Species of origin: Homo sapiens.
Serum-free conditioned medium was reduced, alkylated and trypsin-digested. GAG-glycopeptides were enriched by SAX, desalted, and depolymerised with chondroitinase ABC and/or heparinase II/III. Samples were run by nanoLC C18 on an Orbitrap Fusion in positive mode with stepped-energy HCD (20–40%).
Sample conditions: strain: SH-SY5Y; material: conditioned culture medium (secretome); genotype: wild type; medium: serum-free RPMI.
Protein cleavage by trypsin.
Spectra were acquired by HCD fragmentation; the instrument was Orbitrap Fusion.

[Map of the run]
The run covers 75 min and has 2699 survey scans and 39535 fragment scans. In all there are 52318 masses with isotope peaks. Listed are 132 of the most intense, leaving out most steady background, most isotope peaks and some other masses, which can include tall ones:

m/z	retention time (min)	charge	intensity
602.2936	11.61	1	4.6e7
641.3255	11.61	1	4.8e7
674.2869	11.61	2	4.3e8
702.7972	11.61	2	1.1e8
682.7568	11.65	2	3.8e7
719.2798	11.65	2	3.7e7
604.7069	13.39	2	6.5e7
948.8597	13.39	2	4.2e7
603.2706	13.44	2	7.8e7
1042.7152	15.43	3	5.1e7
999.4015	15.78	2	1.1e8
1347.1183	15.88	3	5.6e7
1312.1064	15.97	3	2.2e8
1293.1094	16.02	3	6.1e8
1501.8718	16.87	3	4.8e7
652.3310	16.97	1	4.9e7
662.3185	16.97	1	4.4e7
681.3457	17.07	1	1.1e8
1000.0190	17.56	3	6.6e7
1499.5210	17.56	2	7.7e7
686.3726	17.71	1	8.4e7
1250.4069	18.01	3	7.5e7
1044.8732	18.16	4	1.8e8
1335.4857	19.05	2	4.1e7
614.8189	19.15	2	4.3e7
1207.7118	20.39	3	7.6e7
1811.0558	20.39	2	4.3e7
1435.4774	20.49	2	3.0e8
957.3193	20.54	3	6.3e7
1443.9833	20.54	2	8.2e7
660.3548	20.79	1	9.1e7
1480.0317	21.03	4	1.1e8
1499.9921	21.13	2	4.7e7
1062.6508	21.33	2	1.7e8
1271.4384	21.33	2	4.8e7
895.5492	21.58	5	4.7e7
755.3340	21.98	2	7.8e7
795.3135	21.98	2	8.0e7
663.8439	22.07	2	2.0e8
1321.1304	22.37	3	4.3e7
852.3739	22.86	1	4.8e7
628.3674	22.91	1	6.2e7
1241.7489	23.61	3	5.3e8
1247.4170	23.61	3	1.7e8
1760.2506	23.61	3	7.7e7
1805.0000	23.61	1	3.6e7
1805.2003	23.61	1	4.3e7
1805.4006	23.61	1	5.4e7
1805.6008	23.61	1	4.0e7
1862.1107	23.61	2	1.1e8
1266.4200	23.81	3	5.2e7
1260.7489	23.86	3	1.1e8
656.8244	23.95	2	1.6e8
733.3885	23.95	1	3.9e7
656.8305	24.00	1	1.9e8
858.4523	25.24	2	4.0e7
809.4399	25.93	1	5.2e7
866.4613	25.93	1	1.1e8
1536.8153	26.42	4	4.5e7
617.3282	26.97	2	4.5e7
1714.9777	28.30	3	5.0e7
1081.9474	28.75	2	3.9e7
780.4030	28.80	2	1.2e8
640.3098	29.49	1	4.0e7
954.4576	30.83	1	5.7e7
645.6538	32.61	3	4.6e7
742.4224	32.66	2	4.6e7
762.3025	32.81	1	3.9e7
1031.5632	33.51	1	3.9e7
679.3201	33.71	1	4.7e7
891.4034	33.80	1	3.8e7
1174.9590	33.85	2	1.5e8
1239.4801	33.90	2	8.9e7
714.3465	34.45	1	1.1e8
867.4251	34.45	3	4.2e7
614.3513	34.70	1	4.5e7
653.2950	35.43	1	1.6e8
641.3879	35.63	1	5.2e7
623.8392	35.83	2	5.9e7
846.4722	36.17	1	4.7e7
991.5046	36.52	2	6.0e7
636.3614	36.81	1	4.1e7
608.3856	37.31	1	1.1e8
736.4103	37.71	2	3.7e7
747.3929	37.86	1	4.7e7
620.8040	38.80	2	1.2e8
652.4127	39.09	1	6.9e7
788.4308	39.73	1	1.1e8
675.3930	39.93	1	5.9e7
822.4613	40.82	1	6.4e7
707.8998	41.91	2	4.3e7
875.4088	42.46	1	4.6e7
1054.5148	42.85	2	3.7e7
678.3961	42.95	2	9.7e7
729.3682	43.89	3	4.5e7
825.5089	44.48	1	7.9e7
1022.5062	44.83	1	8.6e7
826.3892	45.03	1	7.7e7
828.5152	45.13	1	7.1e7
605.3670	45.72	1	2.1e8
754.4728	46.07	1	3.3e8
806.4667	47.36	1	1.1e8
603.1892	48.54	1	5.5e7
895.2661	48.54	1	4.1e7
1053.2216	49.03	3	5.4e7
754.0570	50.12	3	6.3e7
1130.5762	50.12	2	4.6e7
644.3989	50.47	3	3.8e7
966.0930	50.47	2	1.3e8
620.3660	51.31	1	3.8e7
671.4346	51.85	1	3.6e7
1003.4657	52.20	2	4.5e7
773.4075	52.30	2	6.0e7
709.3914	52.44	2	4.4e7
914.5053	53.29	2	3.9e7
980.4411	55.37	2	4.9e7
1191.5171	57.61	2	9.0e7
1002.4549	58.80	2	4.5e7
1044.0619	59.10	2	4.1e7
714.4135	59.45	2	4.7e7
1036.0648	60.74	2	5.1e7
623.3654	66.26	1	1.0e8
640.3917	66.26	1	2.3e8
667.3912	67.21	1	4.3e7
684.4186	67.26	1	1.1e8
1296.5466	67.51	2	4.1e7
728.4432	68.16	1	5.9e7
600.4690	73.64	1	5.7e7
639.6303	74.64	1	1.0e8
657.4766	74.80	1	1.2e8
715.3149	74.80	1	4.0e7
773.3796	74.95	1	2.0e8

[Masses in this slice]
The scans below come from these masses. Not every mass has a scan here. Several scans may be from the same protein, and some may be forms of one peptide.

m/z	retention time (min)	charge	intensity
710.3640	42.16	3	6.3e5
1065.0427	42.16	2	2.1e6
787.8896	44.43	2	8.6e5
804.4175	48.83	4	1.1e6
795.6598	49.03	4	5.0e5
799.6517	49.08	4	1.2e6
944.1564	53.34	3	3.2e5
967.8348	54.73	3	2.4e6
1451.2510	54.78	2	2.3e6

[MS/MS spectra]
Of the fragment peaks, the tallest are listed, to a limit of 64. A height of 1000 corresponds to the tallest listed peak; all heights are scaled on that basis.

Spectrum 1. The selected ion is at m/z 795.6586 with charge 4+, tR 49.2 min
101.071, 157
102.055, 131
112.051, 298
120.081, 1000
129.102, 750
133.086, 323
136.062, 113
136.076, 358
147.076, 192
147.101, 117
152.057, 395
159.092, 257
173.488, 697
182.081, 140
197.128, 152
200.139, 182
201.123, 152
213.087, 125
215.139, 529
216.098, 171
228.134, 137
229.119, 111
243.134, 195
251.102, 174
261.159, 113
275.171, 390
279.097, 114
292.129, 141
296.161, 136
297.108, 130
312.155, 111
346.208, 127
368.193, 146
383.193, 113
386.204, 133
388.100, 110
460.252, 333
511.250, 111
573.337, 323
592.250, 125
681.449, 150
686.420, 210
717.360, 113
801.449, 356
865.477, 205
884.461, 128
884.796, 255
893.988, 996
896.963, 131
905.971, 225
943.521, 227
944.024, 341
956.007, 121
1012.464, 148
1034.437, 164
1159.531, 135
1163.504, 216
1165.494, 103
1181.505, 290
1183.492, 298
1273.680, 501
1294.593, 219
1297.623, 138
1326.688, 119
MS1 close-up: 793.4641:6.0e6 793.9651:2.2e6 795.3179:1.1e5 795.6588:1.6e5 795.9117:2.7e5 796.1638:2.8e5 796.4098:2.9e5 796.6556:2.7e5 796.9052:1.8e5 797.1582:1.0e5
Peaks accounted for:
147.076  y1 +Q
275.171  y2 +K
346.208  y3 +A
460.252  y4 +N
573.337  y5 +I
686.420  y6 +I
801.449  y7 +D
1273.680  y11
865.477  y16++
893.988  y17++ +G
943.521  y18++ +V
884.461  y25+++
243.134  b2 +EL
1034.437  b10
1181.505  b11 +F
1294.593  b12 +L
296.161  b3-H2O
383.193  b4-H2O
511.250  b5-H2O
1163.504  b11-H2O
102.055  a1
215.139  a2
200.139  int(AK)
201.123  int(SL)
216.098  int(SQ)
228.134  int(IN)
229.119  int(DI)
261.159  int(FL)
101.071  imm. Q
120.081  imm. F
884.796  y25+++ 13C
944.024  y18++ 13C
Candidates, best first: {"ELASQPDVDGFLVGGASLKPEFVDIINAKQ with a sodium ion in place of a proton (+21.982 Da); the site is not settled": "probable"}

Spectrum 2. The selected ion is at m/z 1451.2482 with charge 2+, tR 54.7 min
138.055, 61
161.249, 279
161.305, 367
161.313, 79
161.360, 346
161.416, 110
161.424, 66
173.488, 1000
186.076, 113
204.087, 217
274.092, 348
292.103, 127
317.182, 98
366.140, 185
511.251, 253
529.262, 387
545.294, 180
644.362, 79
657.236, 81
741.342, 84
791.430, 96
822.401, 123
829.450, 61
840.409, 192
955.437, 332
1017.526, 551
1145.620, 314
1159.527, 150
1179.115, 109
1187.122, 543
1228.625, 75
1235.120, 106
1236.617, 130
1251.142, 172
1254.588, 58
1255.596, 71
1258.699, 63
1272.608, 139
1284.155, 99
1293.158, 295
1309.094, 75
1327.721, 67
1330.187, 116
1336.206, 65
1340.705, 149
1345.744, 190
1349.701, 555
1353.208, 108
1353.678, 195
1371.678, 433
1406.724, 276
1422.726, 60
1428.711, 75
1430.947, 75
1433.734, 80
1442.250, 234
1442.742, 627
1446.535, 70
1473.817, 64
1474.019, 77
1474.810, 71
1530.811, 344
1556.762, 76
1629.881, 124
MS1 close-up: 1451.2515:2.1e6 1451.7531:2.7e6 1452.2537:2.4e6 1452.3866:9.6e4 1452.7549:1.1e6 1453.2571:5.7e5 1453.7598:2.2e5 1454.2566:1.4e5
Peaks accounted for:
317.182  y3 +INA
545.294  y5 +DI
644.362  y6 +V
791.430  y7 +F
1017.526  y9 +PE
1145.620  y10 +K
1258.699  y11 +L
1345.744  y12 +S
1530.811  y15 +GGA
1629.881  y16 +V
1187.122  y23++
1251.142  y24++ +Q
1330.187  y26++ +AS
529.262  b5
741.342  b7 +PD
840.409  b8 +V
955.437  b9 +D
1159.527  b11 +GF
1272.608  b12 +L
1371.678  b13 +V
1428.711  b14 +G
1556.762  b16 +GA
1179.115  b23++
1236.617  b24++ +D
1293.158  b25++ +I
1349.701  b26++ +I
1406.724  b27++ +N
1327.721  y12-H2O
511.251  b5-H2O
822.401  b8-H2O
1255.596  b12-NH3
1353.678  b13-H2O
1284.155  b25-H2O++
1340.705  b26-H2O++
1442.250  prec-H2O++
1442.742  prec-NH3++
Candidates, best first: {"ELASQPDVDGFLVGGASLKPEFVDIINA": "confident"}

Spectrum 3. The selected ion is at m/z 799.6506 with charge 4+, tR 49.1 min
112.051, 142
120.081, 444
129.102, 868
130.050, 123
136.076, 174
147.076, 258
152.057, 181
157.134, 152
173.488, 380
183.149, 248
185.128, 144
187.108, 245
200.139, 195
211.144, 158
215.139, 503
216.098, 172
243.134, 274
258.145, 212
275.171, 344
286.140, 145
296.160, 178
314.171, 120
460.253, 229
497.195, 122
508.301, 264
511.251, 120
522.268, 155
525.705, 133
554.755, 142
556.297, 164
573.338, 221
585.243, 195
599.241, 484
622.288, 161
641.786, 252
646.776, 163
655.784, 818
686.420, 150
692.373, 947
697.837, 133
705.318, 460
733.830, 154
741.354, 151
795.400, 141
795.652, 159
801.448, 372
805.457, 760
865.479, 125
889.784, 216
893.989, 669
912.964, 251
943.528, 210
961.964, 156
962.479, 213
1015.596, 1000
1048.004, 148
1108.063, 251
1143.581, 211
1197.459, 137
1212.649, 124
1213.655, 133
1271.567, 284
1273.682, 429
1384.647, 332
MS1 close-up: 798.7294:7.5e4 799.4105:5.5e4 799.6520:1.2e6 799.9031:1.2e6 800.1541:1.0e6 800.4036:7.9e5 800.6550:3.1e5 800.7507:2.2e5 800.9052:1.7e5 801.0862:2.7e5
Against scan 1, the neutral mass is about 15.97 Da heavier. The peaks in common include that scan's y4, y5, y6, y7, y11, y16++, y17++ and y18++. Shifted by that mass, divided by the ion's charge: that scan's y25+++ to 889.784.
Peaks accounted for:
147.076  y1 +Q
275.171  y2 +K
460.253  y4 +NA
573.338  y5 +I
686.420  y6 +I
801.448  y7 +D
1273.682  y11
865.479  y16++
893.989  y17++ +G
943.528  y18++ +V
889.784  y25+++
243.134  b2 +EL
314.171  b3 +A
961.964  b19++
130.050  y1-NH3
258.145  y2-NH3
296.160  b3-H2O
511.251  b5-H2O
215.139  a2
795.400  prec-NH3++++
216.098  int(GAS)
120.081  imm. F
795.652  prec-NH3++++ 13C
Candidates, best first: {"ELASQPDVDGFLVGGASLKPEFVDIINAKQ plus a calcium ion in place of two protons (+37.947 Da), site not determined": "probable"}

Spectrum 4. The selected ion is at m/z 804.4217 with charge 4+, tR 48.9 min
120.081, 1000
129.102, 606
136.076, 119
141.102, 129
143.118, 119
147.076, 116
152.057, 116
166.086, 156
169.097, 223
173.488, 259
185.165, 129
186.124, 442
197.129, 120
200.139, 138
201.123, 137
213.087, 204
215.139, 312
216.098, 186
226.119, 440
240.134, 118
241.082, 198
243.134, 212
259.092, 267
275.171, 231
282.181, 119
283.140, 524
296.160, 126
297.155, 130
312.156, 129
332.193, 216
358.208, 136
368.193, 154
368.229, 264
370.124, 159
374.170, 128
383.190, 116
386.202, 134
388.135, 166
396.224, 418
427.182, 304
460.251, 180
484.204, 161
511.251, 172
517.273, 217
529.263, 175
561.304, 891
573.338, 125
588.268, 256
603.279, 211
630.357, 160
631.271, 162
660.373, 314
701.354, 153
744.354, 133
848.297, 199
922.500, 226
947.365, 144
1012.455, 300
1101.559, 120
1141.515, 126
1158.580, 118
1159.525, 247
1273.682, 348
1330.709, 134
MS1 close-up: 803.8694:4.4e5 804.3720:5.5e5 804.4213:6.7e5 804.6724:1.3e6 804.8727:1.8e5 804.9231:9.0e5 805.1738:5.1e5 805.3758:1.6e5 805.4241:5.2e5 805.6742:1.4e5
Peaks accounted for:
147.076  y1 +Q
332.193  y2 +K(cam)
517.273  y4 +NA
630.357  y5 +I
1330.709  y11
922.500  y17++
243.134  b2 +EL
529.263  b5 +ASQ
1012.455  b10
1159.525  b11 +F
386.202  y3-NH3
296.160  b3-H2O
383.190  b4-H2O
511.251  b5-H2O
1141.515  b11-H2O
215.139  a2
216.098  int(GAS)
312.156  int(PDV)
374.170  int(PEF)
427.182  int(PDVD)
484.204  int(PDVDG)
588.268  int(PEFVD)
631.271  int(PDVDGF)
701.354  int(PEFVDI)
120.081  imm. F
Candidates, best first: {"ELASQPDVDGFLVGGASLKPEFVDIINAK(cam)Q": "unlikely", "ELASQPDVDGFLVGGASLK(cam)PEFVDIINAKQ": "unlikely"}
The site of the modification is ambiguous.

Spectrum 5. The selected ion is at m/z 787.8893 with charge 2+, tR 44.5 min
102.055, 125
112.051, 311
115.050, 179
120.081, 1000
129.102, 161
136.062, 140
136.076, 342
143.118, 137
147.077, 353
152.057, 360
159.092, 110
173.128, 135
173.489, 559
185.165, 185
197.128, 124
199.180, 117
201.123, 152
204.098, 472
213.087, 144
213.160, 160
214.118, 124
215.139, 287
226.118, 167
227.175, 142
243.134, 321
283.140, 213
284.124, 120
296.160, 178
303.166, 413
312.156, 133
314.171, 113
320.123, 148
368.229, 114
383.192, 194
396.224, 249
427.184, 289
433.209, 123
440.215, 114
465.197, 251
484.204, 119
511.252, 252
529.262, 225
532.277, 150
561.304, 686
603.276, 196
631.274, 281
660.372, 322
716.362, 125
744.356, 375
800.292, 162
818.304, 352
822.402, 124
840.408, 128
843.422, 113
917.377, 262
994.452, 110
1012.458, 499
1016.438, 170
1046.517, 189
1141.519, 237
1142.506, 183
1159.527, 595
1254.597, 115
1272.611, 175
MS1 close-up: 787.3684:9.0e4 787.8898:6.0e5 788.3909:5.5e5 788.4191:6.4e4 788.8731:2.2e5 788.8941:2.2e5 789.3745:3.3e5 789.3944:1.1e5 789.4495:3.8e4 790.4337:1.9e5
Compared with scan 2, this peptide measures about 1326.72 Da lighter. Shared peaks include that scan's b5, b8, b11 and b12. Shifted by that mass: that scan's y15 to 204.098 (y3 here), y16 to 303.166 (y4 here).
Peaks accounted for:
147.077  y2 +GA
204.098  y3 +G
303.166  y4 +V
1046.517  y11
243.134  b2 +EL
314.171  b3 +A
529.262  b5 +SQ
840.408  b8 +PDV
1012.458  b10 +DG
1159.527  b11 +F
1272.611  b12 +L
296.160  b3-H2O
383.192  b4-H2O
511.252  b5-H2O
822.402  b8-H2O
994.452  b10-H2O
1141.519  b11-H2O
1142.506  b11-NH3
1254.597  b12-H2O
102.055  a1
215.139  a2
115.050  int(GG)
185.165  int(LV-CO)
213.087  int(PD)
213.160  int(LV)
214.118  int(VGG)
226.118  int(QP)
312.156  int(PDV)
320.123  int(DGF)
427.184  int(PDVD)
433.209  int(DGFL)
440.215  int(QPDV)
484.204  int(PDVDG)
631.274  int(PDVDGF)
120.081  imm. F
Candidates, best first: {"ELASQPDVDGFLVGGA": "confident"}

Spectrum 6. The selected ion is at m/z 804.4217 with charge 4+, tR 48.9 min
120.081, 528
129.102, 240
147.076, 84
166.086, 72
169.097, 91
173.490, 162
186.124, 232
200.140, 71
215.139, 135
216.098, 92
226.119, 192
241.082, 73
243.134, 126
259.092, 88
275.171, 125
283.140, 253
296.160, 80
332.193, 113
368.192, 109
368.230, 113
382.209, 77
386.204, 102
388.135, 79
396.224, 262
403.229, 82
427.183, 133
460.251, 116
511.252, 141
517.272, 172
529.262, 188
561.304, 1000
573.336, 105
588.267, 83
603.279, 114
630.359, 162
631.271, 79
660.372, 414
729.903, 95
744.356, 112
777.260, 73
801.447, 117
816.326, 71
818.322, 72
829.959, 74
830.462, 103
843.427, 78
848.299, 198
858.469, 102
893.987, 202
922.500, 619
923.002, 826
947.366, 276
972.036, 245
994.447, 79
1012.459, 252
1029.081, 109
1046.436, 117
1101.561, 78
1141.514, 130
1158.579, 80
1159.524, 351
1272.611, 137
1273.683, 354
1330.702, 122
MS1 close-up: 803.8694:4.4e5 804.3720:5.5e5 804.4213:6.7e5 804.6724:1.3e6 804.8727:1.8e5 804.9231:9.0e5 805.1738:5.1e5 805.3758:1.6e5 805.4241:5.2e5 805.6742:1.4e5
Against scan 2, this peptide measures about 313.18 Da heavier. Recurring here: scan 2's b5, b11 and b12. Shifted by that mass: that scan's y3 to 630.359 (y5 here), y5 to 858.469 (y7 here), y9 to 1330.702 (y11 here).
Peaks accounted for:
147.076  y1 +Q
332.193  y2 +K(cam)
403.229  y3 +A
517.272  y4 +N
630.359  y5 +I
858.469  y7 +DI
1330.702  y11
729.903  y12++ +K
829.959  y14++ +SL
893.987  y16++ +GA
922.500  y17++ +G
972.036  y18++ +V
243.134  b2 +EL
529.262  b5 +ASQ
1012.459  b10
1159.524  b11 +F
1272.611  b12 +L
386.204  y3-NH3
296.160  b3-H2O
511.252  b5-H2O
994.447  b10-H2O
1141.514  b11-H2O
215.139  a2
216.098  int(GAS)
427.183  int(PDVD)
588.267  int(PEFVD)
631.271  int(PDVDGF)
120.081  imm. F
830.462  y14++ 13C
923.002  y17++ 13C
Candidates, best first: {"ELASQPDVDGFLVGGASLKPEFVDIINAK(cam)Q": "likely"}

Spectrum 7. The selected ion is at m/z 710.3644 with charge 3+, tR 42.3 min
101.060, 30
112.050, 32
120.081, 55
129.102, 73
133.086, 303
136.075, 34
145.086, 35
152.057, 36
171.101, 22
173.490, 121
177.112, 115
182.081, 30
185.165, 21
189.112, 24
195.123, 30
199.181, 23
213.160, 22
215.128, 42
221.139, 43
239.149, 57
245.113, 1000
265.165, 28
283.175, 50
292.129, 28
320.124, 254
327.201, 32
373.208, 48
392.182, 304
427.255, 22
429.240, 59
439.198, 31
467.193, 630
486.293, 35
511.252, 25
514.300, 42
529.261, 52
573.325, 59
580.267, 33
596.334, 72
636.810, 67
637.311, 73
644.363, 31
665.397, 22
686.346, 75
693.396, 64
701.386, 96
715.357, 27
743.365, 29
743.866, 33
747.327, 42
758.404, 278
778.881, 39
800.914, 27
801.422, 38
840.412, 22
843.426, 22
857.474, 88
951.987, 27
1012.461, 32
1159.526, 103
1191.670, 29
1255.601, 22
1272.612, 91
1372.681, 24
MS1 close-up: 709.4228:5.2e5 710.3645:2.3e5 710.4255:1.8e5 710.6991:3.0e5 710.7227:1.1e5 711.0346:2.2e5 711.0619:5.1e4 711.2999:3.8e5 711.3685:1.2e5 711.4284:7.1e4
Compared with scan 5, this peptide measures about 554.31 Da heavier. Shared peaks include that scan's b5, b8, b10, b11 and b12. Shifted by that mass: that scan's y2 to 701.386 (y7 here), y3 to 758.404 (y8 here), y4 to 857.474 (y9 here).
Peaks accounted for:
245.113  y2 +PE
373.208  y3 +K
486.293  y4 +L
573.325  y5 +S
644.363  y6 +A
701.386  y7 +G
758.404  y8 +G
857.474  y9 +V
429.240  y9++
800.914  y16++
529.261  b5
840.412  b8 +PDV
1012.461  b10 +DG
1159.526  b11 +F
1272.612  b12 +L
511.252  b5-H2O
185.165  int(LV-CO)
213.160  int(LV)
320.124  int(DGF)
327.201  int(LVGG)
120.081  imm. F
801.422  y16++ 13C
Candidates, best first: {"ELASQPDVDGFLVGGASLKPE": "confident"}

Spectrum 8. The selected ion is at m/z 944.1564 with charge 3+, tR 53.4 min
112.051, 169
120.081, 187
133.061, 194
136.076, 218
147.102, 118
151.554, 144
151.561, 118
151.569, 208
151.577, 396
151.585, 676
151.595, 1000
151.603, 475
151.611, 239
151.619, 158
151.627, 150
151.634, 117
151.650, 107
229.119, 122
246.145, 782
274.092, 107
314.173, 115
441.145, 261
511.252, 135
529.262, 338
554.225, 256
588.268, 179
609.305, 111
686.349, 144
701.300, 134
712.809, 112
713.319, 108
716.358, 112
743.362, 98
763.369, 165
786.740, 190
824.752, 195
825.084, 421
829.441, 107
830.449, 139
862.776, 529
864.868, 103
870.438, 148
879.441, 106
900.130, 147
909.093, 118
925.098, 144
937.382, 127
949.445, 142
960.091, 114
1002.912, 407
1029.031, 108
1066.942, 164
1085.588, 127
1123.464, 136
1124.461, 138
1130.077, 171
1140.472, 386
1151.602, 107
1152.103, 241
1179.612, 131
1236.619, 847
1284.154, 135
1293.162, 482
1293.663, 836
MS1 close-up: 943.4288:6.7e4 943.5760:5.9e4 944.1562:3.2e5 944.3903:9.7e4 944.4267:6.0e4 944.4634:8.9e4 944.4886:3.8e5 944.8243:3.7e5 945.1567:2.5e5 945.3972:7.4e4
Against scan 2, the neutral mass is about 71.03 Da lighter. Shared peaks include that scan's b5, b24++ and b25++. Moved by the same mass, divided by the ion's charge: scan 2's y3 to 246.145 (y2 here), y23++ to 1151.602 (y22++ here).
Peaks accounted for:
133.061  y1 +N
246.145  y2 +I
1151.602  y22++
314.173  b3 +ELA
529.262  b5 +SQ
1236.619  b24++
1293.162  b25++ +I
229.119  y2-NH3
511.252  b5-H2O
1284.154  b25-H2O++
588.268  int(PEFVD)
120.081  imm. F
1152.103  y22++ 13C
1293.663  b25++ 13C
Candidates, best first: {"ELASQPDVDGFLVGGASLKPEFVDIIN": "possible"}

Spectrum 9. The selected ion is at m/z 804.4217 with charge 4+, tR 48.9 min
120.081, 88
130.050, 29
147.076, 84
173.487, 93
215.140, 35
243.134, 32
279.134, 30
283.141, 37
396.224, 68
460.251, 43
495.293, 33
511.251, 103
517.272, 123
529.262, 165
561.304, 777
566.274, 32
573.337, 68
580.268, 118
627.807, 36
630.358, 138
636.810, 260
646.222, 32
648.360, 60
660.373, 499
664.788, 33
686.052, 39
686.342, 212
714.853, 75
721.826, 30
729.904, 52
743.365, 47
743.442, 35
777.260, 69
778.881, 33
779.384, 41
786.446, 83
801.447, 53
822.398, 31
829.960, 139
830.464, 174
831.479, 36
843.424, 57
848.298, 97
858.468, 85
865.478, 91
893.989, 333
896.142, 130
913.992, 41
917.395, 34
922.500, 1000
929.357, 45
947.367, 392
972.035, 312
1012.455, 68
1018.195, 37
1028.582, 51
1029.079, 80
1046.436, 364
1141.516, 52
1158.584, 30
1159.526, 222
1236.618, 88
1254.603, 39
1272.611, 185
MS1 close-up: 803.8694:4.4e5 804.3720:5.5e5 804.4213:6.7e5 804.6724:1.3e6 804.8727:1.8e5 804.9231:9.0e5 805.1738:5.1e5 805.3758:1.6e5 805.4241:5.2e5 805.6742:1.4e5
Compared with scan 3, this peptide measures about 19.08 Da heavier. The peaks in common include scan 3's b2 and y1. Moved by the same mass, divided by the ion's charge: scan 3's y25+++ to 896.142.
Peaks accounted for:
147.076  y1 +Q
517.272  y4 +NAK(cam)
630.358  y5 +I
743.442  y6 +I
858.468  y7 +D
729.904  y12++
786.446  y13++ +L
829.960  y14++ +S
865.478  y15++ +A
893.989  y16++ +G
922.500  y17++ +G
972.035  y18++ +V
648.360  y18+++
1028.582  y19++ +L
686.052  y19+++
896.142  y25+++
243.134  b2 +EL
529.262  b5 +ASQ
1012.455  b10
1159.526  b11 +F
1272.611  b12 +L
1236.618  b24++
130.050  y1-NH3
913.992  y17-NH3++
511.251  b5-H2O
822.398  b8-H2O
1141.516  b11-H2O
1254.603  b12-H2O
215.140  a2
120.081  imm. F
830.464  y14++ 13C
1029.079  y19++ 13C
Candidates, best first: {"ELASQPDVDGFLVGGASLKPEFVDIINAK(cam)Q": "likely"}

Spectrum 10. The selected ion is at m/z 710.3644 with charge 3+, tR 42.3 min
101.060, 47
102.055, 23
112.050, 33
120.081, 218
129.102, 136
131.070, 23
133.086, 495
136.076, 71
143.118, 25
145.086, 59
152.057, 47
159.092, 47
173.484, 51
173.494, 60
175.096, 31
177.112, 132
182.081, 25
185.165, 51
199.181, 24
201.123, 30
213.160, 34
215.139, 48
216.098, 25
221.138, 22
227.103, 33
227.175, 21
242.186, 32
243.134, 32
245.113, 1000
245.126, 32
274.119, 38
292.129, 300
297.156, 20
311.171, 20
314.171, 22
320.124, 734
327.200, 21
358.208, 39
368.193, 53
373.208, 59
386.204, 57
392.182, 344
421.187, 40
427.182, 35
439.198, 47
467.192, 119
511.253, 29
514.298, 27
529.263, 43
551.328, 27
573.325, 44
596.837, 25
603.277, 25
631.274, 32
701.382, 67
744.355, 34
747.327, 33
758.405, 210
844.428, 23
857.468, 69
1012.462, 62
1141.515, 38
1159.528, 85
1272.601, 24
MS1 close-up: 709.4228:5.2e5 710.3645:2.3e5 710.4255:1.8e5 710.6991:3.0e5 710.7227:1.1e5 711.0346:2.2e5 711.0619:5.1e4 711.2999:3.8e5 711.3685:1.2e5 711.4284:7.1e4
The same precursor as scan 7 and at about the same time. The peaks in common include scan 7's b11, b12, y2, y3, y5, y7, y8 and y9.
Peaks accounted for:
245.113  y2 +PE
373.208  y3 +K
573.325  y5 +SL
701.382  y7 +GA
758.405  y8 +G
857.468  y9 +V
243.134  b2 +EL
314.171  b3 +A
529.263  b5 +SQ
1012.462  b10
1159.528  b11 +F
1272.601  b12 +L
227.103  y2-H2O
511.253  b5-H2O
1141.515  b11-H2O
102.055  a1
215.139  a2
216.098  int(GAS)
320.124  int(DGF)
427.182  int(PDVD)
631.274  int(PDVDGF)
120.081  imm. F
Candidates, best first: {"ELASQPDVDGFLVGGASLKPE": "confident"}

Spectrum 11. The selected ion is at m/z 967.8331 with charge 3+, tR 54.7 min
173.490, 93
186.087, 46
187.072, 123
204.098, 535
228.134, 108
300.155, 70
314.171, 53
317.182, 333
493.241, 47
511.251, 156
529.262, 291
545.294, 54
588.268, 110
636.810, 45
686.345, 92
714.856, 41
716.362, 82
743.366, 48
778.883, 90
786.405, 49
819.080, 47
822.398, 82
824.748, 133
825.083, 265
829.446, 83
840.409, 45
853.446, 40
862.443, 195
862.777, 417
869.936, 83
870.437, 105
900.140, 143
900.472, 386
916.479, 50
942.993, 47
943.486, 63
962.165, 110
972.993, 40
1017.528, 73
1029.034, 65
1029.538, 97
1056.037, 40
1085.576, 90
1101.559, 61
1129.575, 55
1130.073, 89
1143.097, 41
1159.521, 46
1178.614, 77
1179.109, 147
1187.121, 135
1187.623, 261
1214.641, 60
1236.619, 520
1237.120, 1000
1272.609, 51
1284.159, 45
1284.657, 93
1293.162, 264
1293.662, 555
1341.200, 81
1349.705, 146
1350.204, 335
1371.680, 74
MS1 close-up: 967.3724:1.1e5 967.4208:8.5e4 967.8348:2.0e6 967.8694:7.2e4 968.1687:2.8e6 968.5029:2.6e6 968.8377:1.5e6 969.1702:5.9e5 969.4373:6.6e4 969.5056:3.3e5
The same neutral mass as scan 2, at another charge and at about the same time. Recurring here: scan 2's b23++, b24++, b25++, b26++, y3, y5, y9 and y23++.
Peaks accounted for:
204.098  y2 +NA
317.182  y3 +I
545.294  y5 +DI
1017.528  y9
1187.121  y23++
314.171  b3 +ELA
529.262  b5 +SQ
840.409  b8 +PDV
1159.521  b11 +DGF
1272.609  b12 +L
1371.680  b13 +V
942.993  b19++
1056.037  b21++ +PE
1129.575  b22++ +F
1179.109  b23++ +V
1236.619  b24++ +D
1293.162  b25++ +I
1349.705  b26++ +I
186.087  y2-H2O
187.072  y2-NH3
300.155  y3-NH3
1130.073  y22-NH3++
1178.614  y23-NH3++
511.251  b5-H2O
822.398  b8-H2O
1284.159  b25-H2O++
1284.657  b25-NH3++
1341.200  b26-NH3++
962.165  prec-NH3+++
228.134  int(IN)
588.268  int(PEFVD)
1187.623  y23++ 13C
1237.120  b24++ 13C
1293.662  b25++ 13C
1350.204  b26++ 13C
Candidates, best first: {"ELASQPDVDGFLVGGASLKPEFVDIINA": "probable"}

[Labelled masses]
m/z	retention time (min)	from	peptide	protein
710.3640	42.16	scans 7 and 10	ELASQPDVDGFLVGGASLKPE	TPI1
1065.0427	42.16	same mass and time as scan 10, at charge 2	ELASQPDVDGFLVGGASLKPE	TPI1
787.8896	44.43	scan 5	ELASQPDVDGFLVGGA	TPI1
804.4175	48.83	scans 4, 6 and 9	ELASQPDVDGFLVGGASLKPEFVDIINAK(cam)Q (uncertain)	TPI1, if the peptide is right
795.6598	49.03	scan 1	ELASQPDVDGFLVGGASLKPEFVDIINAKQ with a sodium ion in place of a proton (+21.982 Da) (unlocalised)	TPI1
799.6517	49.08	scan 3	ELASQPDVDGFLVGGASLKPEFVDIINAKQ plus a calcium ion in place of two protons (+37.947 Da), site not determined	TPI1
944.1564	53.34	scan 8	ELASQPDVDGFLVGGASLKPEFVDIIN (uncertain)	TPI1, if the peptide is right
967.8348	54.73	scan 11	ELASQPDVDGFLVGGASLKPEFVDIINA	TPI1
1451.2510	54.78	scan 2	ELASQPDVDGFLVGGASLKPEFVDIINA	TPI1

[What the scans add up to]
- Scans 1, 2, 3, 5, 7, 10 and 11: 4 peptides of Triosephosphate isomerase (TPI1, P60174). These scans cover residues 220-249 of its 249 residues. Scans 4, 6, 8 and 9 may belong here too.